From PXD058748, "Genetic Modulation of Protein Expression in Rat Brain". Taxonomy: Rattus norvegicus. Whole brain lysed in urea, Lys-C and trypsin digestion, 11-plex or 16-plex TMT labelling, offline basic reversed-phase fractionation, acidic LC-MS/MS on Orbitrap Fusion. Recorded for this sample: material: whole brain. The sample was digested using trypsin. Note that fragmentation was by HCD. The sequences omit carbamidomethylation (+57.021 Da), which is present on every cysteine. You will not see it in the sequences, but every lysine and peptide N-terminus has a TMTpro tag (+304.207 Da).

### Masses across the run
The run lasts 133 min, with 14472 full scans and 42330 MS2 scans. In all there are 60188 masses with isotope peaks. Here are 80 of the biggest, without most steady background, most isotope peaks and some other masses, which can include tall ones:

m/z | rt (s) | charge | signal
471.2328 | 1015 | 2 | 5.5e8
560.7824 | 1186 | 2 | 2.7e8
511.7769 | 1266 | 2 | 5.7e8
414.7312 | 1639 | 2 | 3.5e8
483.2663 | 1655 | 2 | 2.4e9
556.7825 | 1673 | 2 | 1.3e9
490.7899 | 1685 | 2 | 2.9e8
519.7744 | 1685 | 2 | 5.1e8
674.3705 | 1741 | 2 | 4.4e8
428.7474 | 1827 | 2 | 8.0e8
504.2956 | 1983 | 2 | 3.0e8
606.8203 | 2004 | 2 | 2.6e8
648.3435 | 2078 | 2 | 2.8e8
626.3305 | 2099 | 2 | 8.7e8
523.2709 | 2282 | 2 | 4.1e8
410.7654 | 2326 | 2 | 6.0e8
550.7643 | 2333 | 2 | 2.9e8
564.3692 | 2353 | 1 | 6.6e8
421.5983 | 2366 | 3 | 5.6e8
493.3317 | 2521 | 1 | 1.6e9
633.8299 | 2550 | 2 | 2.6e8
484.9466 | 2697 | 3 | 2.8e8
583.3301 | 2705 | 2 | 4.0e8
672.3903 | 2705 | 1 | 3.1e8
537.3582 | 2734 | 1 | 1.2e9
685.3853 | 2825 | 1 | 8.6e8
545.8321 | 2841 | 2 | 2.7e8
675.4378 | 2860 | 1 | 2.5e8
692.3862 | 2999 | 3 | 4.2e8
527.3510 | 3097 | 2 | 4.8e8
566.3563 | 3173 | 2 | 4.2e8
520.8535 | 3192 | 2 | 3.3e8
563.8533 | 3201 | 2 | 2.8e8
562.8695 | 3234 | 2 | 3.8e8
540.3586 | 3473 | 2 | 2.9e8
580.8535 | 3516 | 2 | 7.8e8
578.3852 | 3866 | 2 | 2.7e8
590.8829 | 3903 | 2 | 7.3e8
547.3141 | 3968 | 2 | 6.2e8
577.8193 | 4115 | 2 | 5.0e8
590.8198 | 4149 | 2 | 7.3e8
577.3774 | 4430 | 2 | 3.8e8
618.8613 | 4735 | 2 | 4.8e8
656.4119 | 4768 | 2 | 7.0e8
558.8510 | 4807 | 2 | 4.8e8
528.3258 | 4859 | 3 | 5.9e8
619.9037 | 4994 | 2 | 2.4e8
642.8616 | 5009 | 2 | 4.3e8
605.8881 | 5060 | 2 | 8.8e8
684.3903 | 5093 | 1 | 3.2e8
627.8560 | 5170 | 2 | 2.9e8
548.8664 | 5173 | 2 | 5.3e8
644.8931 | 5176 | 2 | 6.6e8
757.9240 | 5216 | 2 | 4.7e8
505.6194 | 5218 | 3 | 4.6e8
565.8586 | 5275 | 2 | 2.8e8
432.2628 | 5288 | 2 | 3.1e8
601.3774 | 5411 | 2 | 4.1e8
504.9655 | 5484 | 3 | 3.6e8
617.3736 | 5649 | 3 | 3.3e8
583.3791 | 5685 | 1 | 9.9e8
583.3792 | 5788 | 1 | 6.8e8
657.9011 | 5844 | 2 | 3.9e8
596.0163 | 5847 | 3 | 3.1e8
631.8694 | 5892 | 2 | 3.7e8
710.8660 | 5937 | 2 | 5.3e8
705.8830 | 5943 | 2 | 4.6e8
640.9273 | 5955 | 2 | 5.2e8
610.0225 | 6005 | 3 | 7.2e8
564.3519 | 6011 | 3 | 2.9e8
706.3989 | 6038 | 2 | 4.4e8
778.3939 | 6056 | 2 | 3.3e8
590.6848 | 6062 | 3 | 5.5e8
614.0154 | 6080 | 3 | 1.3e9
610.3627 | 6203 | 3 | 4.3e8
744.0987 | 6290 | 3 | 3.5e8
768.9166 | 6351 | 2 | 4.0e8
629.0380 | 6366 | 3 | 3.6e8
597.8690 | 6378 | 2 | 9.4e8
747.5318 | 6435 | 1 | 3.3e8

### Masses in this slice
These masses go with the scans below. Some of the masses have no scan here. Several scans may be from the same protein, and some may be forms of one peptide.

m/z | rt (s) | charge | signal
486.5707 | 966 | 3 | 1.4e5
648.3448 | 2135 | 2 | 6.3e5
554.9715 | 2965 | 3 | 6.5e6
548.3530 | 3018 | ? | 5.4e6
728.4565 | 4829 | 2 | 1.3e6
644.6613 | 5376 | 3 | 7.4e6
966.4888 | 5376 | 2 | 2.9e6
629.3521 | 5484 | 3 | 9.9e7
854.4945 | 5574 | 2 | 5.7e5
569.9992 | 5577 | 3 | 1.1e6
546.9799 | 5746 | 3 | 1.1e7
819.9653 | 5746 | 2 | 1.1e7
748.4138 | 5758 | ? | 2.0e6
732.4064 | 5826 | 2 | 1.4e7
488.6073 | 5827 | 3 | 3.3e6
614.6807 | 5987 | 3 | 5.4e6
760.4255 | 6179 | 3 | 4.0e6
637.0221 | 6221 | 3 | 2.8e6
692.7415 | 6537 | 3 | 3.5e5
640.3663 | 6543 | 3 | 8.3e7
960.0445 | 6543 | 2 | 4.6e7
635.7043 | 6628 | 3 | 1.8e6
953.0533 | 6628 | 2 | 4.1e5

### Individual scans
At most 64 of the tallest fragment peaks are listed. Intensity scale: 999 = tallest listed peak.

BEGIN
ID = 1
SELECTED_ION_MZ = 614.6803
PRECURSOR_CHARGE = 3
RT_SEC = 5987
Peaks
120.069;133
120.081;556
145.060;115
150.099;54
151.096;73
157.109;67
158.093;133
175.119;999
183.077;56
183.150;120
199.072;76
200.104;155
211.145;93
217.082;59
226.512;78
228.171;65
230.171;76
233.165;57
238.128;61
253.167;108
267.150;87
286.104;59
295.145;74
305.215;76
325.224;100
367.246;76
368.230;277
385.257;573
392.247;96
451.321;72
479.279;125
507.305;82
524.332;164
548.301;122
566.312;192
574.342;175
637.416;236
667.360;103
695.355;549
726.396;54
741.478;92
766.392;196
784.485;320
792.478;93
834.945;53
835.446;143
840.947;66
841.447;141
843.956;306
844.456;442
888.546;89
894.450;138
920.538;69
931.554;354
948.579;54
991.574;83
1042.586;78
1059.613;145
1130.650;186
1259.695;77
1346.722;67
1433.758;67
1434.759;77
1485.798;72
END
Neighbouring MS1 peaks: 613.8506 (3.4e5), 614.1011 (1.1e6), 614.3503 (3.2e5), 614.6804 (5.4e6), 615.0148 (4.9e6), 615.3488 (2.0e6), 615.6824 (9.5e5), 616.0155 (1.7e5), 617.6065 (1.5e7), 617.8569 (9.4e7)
Ranking:
- SSSEAQFFLRPLR 0.99
Peak assignments:
Imm-F: 120.081
y1-H2O+: 157.109
y1-NH3+: 158.093
y1+: 175.119
int PL-CO: 183.150
int SE-H2O: 199.072
int AQ: 200.104
int PL: 211.145
int SE: 217.082
int FF-CO: 267.150
int FF: 295.145
tag ion: 305.215
y3-H2O+: 367.246
y3-NH3+: 368.230
y3+: 385.257
b1+: 392.247
b2+: 479.279
y4-NH3+: 524.332
b3-H2O+: 548.301
b3+: 566.312
y9++: 574.342
y5-NH3+: 637.416
a4+: 667.360
b4+: 695.355
b5+: 766.392
y6-NH3+: 784.485
b6+: 894.450
y7-NH3+: 931.554
y7+: 948.579
y8-NH3+: 1059.613
y9-NH3+: 1130.650
y10-NH3+: 1259.695
y11-NH3+: 1346.722
y12-NH3+: 1433.758
y12-NH3+ 13C: 1434.759

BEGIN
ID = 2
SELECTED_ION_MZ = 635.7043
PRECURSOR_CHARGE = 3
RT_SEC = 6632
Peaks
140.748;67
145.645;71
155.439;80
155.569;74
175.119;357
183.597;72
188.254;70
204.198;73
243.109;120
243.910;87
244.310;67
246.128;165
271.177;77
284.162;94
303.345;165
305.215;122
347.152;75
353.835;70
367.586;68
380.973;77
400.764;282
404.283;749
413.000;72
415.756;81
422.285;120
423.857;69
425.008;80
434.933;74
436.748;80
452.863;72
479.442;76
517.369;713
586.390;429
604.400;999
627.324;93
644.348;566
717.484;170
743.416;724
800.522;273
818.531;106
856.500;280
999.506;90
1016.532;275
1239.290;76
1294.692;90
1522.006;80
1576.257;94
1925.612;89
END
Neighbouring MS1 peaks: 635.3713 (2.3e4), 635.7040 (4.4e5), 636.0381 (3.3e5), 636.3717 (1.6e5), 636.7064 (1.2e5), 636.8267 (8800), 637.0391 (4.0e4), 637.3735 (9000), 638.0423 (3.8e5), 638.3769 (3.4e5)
Ranking:
- VISLTACLVNQNLR 0.99
Peak assignments:
y1+: 175.119
int NQ: 243.109
y2-NH3+: 271.177
tag ion: 305.215
b1+: 404.283
b2+: 517.369
b3-H2O+: 586.390
b3+: 604.400
y5-NH3+: 627.324
y5+: 644.348
b4+: 717.484
y6+: 743.416
b5-H2O+: 800.522
b5+: 818.531
y7+: 856.500
y8-NH3+: 999.506
y8+: 1016.532

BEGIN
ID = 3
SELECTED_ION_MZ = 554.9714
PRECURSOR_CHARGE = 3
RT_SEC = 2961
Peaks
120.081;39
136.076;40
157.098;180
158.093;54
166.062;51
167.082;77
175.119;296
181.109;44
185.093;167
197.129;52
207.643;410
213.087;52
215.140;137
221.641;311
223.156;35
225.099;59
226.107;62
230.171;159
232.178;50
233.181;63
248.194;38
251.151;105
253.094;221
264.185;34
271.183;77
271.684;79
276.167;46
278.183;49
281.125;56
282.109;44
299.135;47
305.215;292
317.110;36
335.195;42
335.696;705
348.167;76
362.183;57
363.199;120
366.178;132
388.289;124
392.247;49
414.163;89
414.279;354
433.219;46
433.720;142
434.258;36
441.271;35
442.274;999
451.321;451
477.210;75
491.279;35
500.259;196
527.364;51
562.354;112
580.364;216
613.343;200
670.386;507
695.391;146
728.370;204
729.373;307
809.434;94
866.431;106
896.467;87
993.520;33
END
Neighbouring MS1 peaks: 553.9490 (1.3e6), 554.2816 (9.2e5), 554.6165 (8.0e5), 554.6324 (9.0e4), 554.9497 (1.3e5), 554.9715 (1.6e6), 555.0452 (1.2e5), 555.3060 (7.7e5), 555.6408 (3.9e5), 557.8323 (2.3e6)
Ranking:
- HLDPSNDEK 0.99
Peak assignments:
int PS-CO: 157.098
int PS-H2O: 167.082
int PS: 185.093
int DP: 213.087
b1++: 221.641
b2++: 278.183
int PSN-H2O: 281.125
int PSN: 299.135
tag ion: 305.215
int SND: 317.110
b3++: 335.696
int DPSN: 414.163
a1+: 414.279
b1+: 442.274
y1+: 451.321
a2+: 527.364
y2-H2O+: 562.354
y2+: 580.364
b3+: 670.386
y3+: 695.391
y4+: 809.434
y5+: 896.467
y6+: 993.520

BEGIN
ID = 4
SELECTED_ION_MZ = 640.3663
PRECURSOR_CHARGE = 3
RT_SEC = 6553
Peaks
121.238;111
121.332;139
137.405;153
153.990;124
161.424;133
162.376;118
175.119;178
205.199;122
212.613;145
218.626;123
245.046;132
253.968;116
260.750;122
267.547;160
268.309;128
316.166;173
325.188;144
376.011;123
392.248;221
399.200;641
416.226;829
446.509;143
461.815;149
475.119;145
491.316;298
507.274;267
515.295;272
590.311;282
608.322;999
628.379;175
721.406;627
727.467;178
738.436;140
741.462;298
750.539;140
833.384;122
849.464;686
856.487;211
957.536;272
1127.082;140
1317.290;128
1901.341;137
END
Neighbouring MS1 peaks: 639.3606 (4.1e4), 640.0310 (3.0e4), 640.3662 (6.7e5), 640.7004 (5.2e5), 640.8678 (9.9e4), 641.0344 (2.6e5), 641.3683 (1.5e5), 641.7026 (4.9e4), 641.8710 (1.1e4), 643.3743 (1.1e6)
Ranking:
- SDTLQITDLLVPGSR 0.99
Peak assignments:
y1+: 175.119
b1+: 392.248
y4-NH3+: 399.200
y4+: 416.226
b2+: 507.274
y5+: 515.295
b3-H2O+: 590.311
b3+: 608.322
y6+: 628.379
b4+: 721.406
y7+: 741.462
b5+: 849.464
y8+: 856.487
y9+: 957.536

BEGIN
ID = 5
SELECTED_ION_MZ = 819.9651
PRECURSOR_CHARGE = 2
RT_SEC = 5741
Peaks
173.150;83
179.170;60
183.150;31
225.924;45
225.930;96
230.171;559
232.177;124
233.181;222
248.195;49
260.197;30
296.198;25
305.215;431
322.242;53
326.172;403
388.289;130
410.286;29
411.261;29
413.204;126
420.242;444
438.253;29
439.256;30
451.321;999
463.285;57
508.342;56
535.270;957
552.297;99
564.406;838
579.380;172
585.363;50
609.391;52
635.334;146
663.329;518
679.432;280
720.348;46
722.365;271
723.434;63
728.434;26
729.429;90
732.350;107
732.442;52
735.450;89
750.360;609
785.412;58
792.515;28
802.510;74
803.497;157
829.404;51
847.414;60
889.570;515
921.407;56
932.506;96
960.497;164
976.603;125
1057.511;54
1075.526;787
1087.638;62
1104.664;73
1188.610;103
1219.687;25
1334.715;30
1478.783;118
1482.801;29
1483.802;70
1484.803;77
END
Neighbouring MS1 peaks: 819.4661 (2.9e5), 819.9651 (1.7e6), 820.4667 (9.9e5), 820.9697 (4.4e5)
Ranking:
- DDQSPLDIK 0.99
Peak assignments:
tag ion: 305.215
int PLD: 326.172
int SPLD: 413.204
b1+: 420.242
int PLDI: 439.256
y1+: 451.321
b2+: 535.270
y2+: 564.406
a3+: 635.334
b3+: 663.329
y3+: 679.432
a4+: 722.365
b4-H2O+: 732.350
b4+: 750.360
y4+: 792.515
b5-H2O+: 829.404
b5+: 847.414
y5+: 889.570
a6+: 932.506
b6+: 960.497
y6+: 976.603
b7-H2O+: 1057.511
b7+: 1075.526
y7-NH3+: 1087.638
y7+: 1104.664
b8+: 1188.610
y8+: 1219.687

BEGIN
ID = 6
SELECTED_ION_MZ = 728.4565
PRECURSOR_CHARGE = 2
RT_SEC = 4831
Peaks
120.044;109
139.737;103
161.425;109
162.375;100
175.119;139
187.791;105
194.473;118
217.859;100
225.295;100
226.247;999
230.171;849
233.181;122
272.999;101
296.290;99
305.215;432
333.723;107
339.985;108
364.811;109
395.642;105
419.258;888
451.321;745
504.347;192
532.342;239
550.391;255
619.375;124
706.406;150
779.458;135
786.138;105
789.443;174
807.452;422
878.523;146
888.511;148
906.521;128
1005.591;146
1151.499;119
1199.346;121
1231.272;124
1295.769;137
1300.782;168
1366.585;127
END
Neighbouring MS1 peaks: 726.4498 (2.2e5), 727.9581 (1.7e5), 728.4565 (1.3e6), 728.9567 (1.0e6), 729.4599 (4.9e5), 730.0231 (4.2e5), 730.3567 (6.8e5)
Ranking:
- NISSTVVK 0.99
Peak assignments:
tag ion: 305.215
b1+: 419.258
y1+: 451.321
a2+: 504.347
b2+: 532.342
y2+: 550.391
b3+: 619.375
b4+: 706.406
a5+: 779.458
b5-H2O+: 789.443
b5+: 807.452
a6+: 878.523
b6-H2O+: 888.511
b6+: 906.521
b7+: 1005.591

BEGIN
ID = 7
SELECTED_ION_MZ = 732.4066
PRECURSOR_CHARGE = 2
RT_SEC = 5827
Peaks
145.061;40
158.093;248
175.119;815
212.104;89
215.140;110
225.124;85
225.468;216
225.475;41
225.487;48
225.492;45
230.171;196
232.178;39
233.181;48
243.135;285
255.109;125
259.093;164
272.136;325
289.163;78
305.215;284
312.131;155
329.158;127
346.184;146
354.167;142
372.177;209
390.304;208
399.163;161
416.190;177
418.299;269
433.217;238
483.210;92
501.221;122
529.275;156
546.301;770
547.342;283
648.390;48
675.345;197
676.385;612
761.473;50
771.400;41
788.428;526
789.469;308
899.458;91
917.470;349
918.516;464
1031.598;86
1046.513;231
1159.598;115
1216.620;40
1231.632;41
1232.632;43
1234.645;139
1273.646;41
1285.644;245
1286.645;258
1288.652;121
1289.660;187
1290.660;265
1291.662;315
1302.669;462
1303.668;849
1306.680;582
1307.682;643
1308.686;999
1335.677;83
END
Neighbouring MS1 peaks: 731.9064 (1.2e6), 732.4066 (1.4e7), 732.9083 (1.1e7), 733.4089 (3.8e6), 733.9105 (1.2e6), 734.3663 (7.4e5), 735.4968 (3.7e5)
Ranking:
- LEELELSGNR 0.99
Peak assignments:
int SG: 145.061
y1-NH3+: 158.093
y1+: 175.119
int EL-CO: 215.140
int EL-H2O: 225.124
int EL: 243.135
int EE: 259.093
y2-NH3+: 272.136
y2+: 289.163
tag ion: 305.215
y3-NH3+: 329.158
y3+: 346.184
int EEL-H2O: 354.167
int EEL: 372.177
a1+: 390.304
y4-NH3+: 416.190
b1+: 418.299
y4+: 433.217
int EELE: 501.221
y5-NH3+: 529.275
y5+: 546.301
b2+: 547.342
a3+: 648.390
y6+: 675.345
b3+: 676.385
a4+: 761.473
y7-NH3+: 771.400
y7+: 788.428
b4+: 789.469
y8-H2O+: 899.458
y8+: 917.470
b5+: 918.516
b6+: 1031.598
y9+: 1046.513

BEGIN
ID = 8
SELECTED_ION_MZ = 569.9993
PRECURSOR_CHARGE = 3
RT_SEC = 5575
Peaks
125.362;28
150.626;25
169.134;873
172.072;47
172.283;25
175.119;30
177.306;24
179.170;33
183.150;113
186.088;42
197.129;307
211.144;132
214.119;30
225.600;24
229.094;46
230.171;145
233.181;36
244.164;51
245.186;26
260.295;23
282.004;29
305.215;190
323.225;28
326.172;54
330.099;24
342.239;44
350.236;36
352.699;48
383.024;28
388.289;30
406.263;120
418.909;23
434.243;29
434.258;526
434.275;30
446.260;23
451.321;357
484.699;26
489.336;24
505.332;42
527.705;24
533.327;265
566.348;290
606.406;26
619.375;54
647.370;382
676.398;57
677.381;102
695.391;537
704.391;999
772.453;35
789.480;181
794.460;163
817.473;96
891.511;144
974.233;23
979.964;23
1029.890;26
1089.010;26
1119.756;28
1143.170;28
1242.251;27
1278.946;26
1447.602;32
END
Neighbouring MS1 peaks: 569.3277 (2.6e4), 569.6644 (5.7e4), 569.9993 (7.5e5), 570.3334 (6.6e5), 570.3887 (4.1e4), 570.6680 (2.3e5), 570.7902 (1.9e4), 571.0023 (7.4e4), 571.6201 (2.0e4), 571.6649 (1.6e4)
Ranking:
- EVNGIPVEDK 0.99
Peak assignments:
int PV-CO: 169.134
int NG: 172.072
int IP-CO: 183.150
int PV: 197.129
int IP: 211.144
int VN: 214.119
tag ion: 305.215
int PVE: 326.172
a1+: 406.263
b1+: 434.258
y5++: 446.260
y1+: 451.321
a2+: 505.332
b2+: 533.327
y2+: 566.348
a3+: 619.375
b3+: 647.370
a4+: 676.398
y3-H2O+: 677.381
y3+: 695.391
b4+: 704.391
a5+: 789.480
y4+: 794.460
b5+: 817.473
y5+: 891.511

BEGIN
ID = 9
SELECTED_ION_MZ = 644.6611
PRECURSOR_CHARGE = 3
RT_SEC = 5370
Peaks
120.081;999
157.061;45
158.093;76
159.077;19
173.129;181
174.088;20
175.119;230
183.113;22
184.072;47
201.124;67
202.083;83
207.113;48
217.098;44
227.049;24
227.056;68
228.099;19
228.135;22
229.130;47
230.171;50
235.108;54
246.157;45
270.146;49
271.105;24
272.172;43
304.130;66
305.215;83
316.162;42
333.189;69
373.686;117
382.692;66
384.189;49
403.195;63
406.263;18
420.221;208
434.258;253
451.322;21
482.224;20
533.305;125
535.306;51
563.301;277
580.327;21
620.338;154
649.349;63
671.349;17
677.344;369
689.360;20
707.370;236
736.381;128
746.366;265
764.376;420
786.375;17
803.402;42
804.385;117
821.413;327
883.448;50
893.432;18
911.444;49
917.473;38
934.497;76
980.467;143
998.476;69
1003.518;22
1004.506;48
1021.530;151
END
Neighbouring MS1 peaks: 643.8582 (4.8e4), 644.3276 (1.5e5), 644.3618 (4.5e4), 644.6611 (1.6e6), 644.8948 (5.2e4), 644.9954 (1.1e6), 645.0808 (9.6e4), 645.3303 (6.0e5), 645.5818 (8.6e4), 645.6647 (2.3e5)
Ranking:
- EENSFSLNSSISSAR 0.99
Peak assignments:
Imm-F: 120.081
y1-NH3+: 158.093
int SA: 159.077
int SL-CO: 173.129
int NS-CO: 174.088
y1+: 175.119
int SL-H2O: 183.113
int NS-H2O: 184.072
int SL: 201.124
int NS: 202.083
int SF-CO: 207.113
int SF-H2O: 217.098
int LN: 228.135
y2-NH3+: 229.130
int SF: 235.108
y2+: 246.157
tag ion: 305.215
y3-NH3+: 316.162
y3+: 333.189
y4-NH3+: 403.195
a1+: 406.263
y4+: 420.221
b1+: 434.258
y5+: 533.305
a2+: 535.306
b2+: 563.301
y6+: 620.338
a3+: 649.349
b3+: 677.344
y7-H2O+: 689.360
y7+: 707.370
a4+: 736.381
b4-H2O+: 746.366
b4+: 764.376
y8-H2O+: 803.402
y8-NH3+: 804.385
y8+: 821.413
a5+: 883.448
b5-H2O+: 893.432
b5+: 911.444
y9-NH3+: 917.473
y9+: 934.497
b6-H2O+: 980.467
b6+: 998.476
y10-H2O+: 1003.518
y10-NH3+: 1004.506
y10+: 1021.530

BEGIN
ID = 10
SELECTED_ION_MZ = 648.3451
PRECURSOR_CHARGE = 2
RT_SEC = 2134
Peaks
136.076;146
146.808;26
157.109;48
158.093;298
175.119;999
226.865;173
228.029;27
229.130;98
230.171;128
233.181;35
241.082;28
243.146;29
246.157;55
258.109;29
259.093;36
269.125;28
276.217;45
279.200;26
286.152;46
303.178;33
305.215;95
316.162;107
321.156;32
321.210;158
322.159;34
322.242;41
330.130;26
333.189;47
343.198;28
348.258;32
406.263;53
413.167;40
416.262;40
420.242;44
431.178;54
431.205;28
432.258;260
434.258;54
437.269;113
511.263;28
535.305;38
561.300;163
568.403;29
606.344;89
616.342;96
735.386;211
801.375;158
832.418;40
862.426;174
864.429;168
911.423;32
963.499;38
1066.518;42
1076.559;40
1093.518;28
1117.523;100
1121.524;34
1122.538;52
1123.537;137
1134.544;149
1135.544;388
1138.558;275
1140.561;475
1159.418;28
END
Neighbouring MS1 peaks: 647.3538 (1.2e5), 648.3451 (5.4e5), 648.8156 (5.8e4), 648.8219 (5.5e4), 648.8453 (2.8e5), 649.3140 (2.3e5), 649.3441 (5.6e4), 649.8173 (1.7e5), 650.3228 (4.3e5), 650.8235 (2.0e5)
Ranking:
- ETAEEVSAR 0.99
Peak assignments:
y1-H2O+: 157.109
y1-NH3+: 158.093
y1+: 175.119
y2-NH3+: 229.130
int EE-H2O: 241.082
y2+: 246.157
int EE: 259.093
tag ion: 305.215
y3-NH3+: 316.162
int AEE: 330.130
y3+: 333.189
a1+: 406.263
int TAEE: 431.178
y4+: 432.258
b1+: 434.258
b2+: 535.305
y5+: 561.300
b3+: 606.344
b4+: 735.386
y8+: 862.426
b5+: 864.429
b6+: 963.499

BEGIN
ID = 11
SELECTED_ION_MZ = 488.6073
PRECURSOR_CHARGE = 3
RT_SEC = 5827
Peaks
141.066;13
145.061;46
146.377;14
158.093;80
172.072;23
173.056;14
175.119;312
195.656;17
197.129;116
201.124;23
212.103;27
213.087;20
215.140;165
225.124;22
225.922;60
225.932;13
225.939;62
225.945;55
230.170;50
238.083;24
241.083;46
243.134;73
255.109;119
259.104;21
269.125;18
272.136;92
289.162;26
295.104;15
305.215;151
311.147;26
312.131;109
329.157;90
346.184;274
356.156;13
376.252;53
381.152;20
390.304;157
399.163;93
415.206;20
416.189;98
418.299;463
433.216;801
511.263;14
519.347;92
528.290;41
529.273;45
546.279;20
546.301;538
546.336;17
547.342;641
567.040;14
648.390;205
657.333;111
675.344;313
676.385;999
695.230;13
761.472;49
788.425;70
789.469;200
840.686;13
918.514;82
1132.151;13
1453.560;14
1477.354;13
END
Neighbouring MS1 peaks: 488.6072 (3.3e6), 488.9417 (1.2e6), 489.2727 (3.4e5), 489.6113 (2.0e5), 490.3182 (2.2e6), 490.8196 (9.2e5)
Same neutral mass as scan 7, at another charge and at about the same time. The peaks in common include that scan's b5+, y1+, y2+, y3+, y4+, y5+, y6+ and y7+.
Ranking:
- LEELELSGNR 0.99
Peak assignments:
int SG: 145.061
y1-NH3+: 158.093
int GN: 172.072
y1+: 175.119
int LS: 201.124
int EL-CO: 215.140
int EL-H2O: 225.124
int EL: 243.134
int SGN: 259.104
y2-NH3+: 272.136
y2+: 289.162
tag ion: 305.215
y3-NH3+: 329.157
y3+: 346.184
a1+: 390.304
y4-H2O+: 415.206
y4-NH3+: 416.189
b1+: 418.299
y4+: 433.216
a2+: 519.347
y5-H2O+: 528.290
y5-NH3+: 529.273
y5+: 546.301
b2+: 547.342
a3+: 648.390
y6-H2O+: 657.333
y6+: 675.344
b3+: 676.385
a4+: 761.472
y7+: 788.425
b4+: 789.469
b5+: 918.514

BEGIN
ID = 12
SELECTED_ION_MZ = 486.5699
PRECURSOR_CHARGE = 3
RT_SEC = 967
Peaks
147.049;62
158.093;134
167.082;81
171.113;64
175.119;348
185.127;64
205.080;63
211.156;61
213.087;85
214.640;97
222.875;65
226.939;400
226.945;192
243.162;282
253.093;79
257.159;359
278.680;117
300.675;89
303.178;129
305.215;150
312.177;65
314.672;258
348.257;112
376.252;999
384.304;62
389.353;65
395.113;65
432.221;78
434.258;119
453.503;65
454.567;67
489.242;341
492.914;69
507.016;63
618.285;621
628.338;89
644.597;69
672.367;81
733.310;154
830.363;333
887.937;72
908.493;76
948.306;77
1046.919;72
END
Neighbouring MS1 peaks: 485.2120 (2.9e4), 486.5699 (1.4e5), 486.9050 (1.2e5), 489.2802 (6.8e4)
Ranking:
- AHDPDEGEAGR 0.99
Peak assignments:
y1-NH3+: 158.093
y1+: 175.119
int DP: 213.087
int HD: 253.093
b2++: 257.159
y3+: 303.178
tag ion: 305.215
b3++: 314.672
a1+: 348.257
b1+: 376.252
y4+: 432.221
y5+: 489.242
y6+: 618.285
b3+: 628.338
y7+: 733.310
y8+: 830.363

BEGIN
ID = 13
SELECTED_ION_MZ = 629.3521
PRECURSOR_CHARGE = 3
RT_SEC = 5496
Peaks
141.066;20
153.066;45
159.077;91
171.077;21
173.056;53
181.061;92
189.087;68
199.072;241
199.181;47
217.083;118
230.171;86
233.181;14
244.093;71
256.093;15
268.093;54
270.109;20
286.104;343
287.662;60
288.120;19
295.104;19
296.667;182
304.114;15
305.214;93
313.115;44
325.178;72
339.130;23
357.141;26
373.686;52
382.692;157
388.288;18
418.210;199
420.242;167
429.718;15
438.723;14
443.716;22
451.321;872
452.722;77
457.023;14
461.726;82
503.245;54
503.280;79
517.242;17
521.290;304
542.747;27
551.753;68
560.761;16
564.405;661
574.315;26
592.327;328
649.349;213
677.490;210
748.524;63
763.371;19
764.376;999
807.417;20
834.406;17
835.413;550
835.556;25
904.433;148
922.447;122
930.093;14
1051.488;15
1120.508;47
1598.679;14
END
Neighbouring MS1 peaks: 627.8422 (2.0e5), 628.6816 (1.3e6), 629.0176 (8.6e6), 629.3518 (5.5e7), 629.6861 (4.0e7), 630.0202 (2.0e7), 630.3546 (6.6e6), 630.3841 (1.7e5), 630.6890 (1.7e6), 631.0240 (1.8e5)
Ranking:
- DTAGDASESALLK 0.99
Peak assignments:
int AS-H2O: 141.066
int AS: 159.077
int GD: 173.056
int SE-CO: 189.087
int SE-H2O: 199.072
int SE: 217.083
int AGD: 244.093
int ASE-H2O: 270.109
int SES-H2O: 286.104
int ASE: 288.120
int SES: 304.114
tag ion: 305.214
b1+: 420.242
y1+: 451.321
b2-H2O+: 503.280
b2+: 521.290
y2+: 564.405
b3-H2O+: 574.315
b3+: 592.327
b4+: 649.349
y3+: 677.490
y4+: 748.524
b5+: 764.376
a6+: 807.417
b6+: 835.413
y5+: 835.556
b7-H2O+: 904.433
b7+: 922.447
b8+: 1051.488
b9-H2O+: 1120.508

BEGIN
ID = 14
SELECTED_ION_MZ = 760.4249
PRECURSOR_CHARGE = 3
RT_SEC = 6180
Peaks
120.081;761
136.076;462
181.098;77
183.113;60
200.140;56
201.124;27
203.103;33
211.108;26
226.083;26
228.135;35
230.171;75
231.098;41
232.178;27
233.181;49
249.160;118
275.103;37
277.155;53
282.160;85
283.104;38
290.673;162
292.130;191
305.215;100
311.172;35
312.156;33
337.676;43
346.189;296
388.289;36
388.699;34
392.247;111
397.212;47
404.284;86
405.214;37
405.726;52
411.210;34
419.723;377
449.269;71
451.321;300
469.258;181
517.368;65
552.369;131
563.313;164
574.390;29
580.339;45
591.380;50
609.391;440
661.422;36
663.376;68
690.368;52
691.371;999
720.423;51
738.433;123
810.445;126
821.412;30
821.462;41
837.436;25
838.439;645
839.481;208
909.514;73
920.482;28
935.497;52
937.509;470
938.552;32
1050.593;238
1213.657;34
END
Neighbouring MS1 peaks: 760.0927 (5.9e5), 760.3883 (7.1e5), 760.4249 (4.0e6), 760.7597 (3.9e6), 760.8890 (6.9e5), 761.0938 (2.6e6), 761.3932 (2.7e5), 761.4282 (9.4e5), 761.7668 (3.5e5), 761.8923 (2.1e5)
Ranking:
- SGNQFVLYQVTEGTK 0.99
Peak assignments:
Imm-F: 120.081
Imm-Y: 136.076
int VT-H2O: 183.113
int QV-CO: 200.140
int VT: 201.124
int TE-CO: 203.103
int QV: 228.135
int TE: 231.098
int LY-CO: 249.160
int LY: 277.155
int YQ: 292.130
tag ion: 305.215
b1+: 392.247
int LYQ: 405.214
b2+: 449.269
y1+: 451.321
y2+: 552.369
b3+: 563.313
y3-H2O+: 591.380
y3+: 609.391
a4+: 663.376
b4+: 691.371
y4-H2O+: 720.423
y4+: 738.433
a5+: 810.445
b5-NH3+: 821.412
b5+: 838.439
y5+: 839.481
a6+: 909.514
b6-NH3+: 920.482
b6+: 937.509
y6+: 938.552
b7+: 1050.593
b8+: 1213.657

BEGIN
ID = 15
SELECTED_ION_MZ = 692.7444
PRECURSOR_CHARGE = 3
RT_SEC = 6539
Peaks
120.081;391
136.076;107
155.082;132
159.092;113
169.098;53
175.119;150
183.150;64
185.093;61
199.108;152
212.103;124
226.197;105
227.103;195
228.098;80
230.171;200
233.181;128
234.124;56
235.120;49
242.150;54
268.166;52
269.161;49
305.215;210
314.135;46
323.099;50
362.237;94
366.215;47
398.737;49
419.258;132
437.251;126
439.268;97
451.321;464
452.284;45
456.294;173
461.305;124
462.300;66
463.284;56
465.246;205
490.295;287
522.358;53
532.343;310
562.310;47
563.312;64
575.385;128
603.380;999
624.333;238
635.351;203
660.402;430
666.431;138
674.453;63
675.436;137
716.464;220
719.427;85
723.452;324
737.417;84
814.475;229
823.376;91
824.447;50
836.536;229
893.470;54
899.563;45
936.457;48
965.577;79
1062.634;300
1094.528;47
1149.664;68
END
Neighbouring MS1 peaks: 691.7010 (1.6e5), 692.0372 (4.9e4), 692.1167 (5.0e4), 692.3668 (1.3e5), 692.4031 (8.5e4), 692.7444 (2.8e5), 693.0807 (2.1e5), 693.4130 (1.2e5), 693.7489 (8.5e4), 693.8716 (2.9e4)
Ranking:
- NALGPGLSPELGPLPALR 0.99
Peak assignments:
int GP: 155.082
int PA: 169.098
y1+: 175.119
int SP: 185.093
int PE-CO: 199.108
int GPG: 212.103
int PE: 227.103
int ALG: 242.150
int LGP: 268.166
tag ion: 305.215
int SPE: 314.135
b1+: 419.258
y4-NH3+: 439.268
y4+: 456.294
a2+: 462.300
b2+: 490.295
a3+: 575.385
b3+: 603.380
b4+: 660.402
y6+: 666.431
y7+: 723.452
b6+: 814.475
y8+: 836.536
y9+: 965.577
y10+: 1062.634
y11+: 1149.664

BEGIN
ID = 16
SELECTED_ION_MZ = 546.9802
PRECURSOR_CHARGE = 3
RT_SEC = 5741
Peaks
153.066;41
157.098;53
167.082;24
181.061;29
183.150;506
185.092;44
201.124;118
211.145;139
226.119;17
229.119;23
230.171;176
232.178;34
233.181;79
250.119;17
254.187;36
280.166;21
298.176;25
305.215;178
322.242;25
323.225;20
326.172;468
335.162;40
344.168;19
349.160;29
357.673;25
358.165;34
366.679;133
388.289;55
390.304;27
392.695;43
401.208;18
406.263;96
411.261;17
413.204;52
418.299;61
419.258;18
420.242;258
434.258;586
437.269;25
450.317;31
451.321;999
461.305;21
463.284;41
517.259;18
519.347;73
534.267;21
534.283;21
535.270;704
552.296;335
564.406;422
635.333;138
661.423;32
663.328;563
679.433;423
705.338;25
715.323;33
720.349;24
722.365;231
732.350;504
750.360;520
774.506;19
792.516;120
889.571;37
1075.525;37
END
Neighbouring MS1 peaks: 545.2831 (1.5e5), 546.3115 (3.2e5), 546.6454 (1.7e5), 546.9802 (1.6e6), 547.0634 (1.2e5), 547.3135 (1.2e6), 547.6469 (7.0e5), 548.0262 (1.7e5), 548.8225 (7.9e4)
Same neutral mass as scan 5, at another charge and at about the same time. Shared peaks include that scan's b3+, b4+, b7+, y1+, y2+, y3+, y4+ and y5+.
Ranking:
- DDQSPLDIK 0.99
Peak assignments:
int SP-CO: 157.098
int SP-H2O: 167.082
int PL-CO: 183.150
int SP: 185.092
int LD-CO: 201.124
int PL: 211.145
int LD: 229.119
int SPL-H2O: 280.166
int SPL: 298.176
tag ion: 305.215
int PLD: 326.172
int SPLD: 413.204
b1+: 420.242
y1+: 451.321
b2-H2O+: 517.259
b2+: 535.270
y2+: 564.406
a3+: 635.333
y3-H2O+: 661.423
b3+: 663.328
y3+: 679.433
a4+: 722.365
b4-H2O+: 732.350
b4+: 750.360
y4-H2O+: 774.506
y4+: 792.516
y5+: 889.571
b7+: 1075.525

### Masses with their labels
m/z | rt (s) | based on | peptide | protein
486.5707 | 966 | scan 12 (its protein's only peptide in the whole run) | AHDPDEGEAGR | Celsr1 (rests on one peptide)
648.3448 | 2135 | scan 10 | ETAEEVSAR | Map2
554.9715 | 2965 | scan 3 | HLDPSNDEK | Utrn
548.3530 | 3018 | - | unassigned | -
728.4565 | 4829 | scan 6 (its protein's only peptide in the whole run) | NISSTVVK | Hspa14 (rests on one peptide)
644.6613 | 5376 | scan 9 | EENSFSLNSSISSAR | Map2
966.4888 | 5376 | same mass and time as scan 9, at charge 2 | EENSFSLNSSISSAR | Map2
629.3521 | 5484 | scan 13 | DTAGDASESALLK | Atp1a2
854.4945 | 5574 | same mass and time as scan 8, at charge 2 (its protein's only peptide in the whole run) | EVNGIPVEDK | Mpp7 (rests on one peptide)
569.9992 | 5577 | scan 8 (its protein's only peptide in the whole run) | EVNGIPVEDK | Mpp7 (rests on one peptide)
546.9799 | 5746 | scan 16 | DDQSPLDIK | Map2
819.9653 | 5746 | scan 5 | DDQSPLDIK | Map2
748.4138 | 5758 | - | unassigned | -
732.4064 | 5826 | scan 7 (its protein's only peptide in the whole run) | LEELELSGNR | Lrrc4b (rests on one peptide)
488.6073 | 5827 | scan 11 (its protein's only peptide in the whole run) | LEELELSGNR | Lrrc4b (rests on one peptide)
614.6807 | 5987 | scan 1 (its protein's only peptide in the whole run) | SSSEAQFFLRPLR | Cntnap1 (rests on one peptide)
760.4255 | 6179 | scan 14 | SGNQFVLYQVTEGTK | Kng1
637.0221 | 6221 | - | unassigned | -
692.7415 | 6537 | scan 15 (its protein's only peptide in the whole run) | NALGPGLSPELGPLPALR | Lrrc47 (rests on one peptide)
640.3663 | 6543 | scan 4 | SDTLQITDLLVPGSR | Map2
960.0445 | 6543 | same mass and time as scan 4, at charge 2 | SDTLQITDLLVPGSR | Map2
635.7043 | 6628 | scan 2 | VISLTACLVNQNLR | Thy1
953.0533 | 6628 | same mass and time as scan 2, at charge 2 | VISLTACLVNQNLR | Thy1

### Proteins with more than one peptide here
- Scans 4, 5, 9, 10 and 16: 4 peptides of Microtubule-associated protein 2 (Map2, P15146). These scans cover residues 85-93, 1048-1056, 1259-1273 and 1566-1580 of its 1861 residues.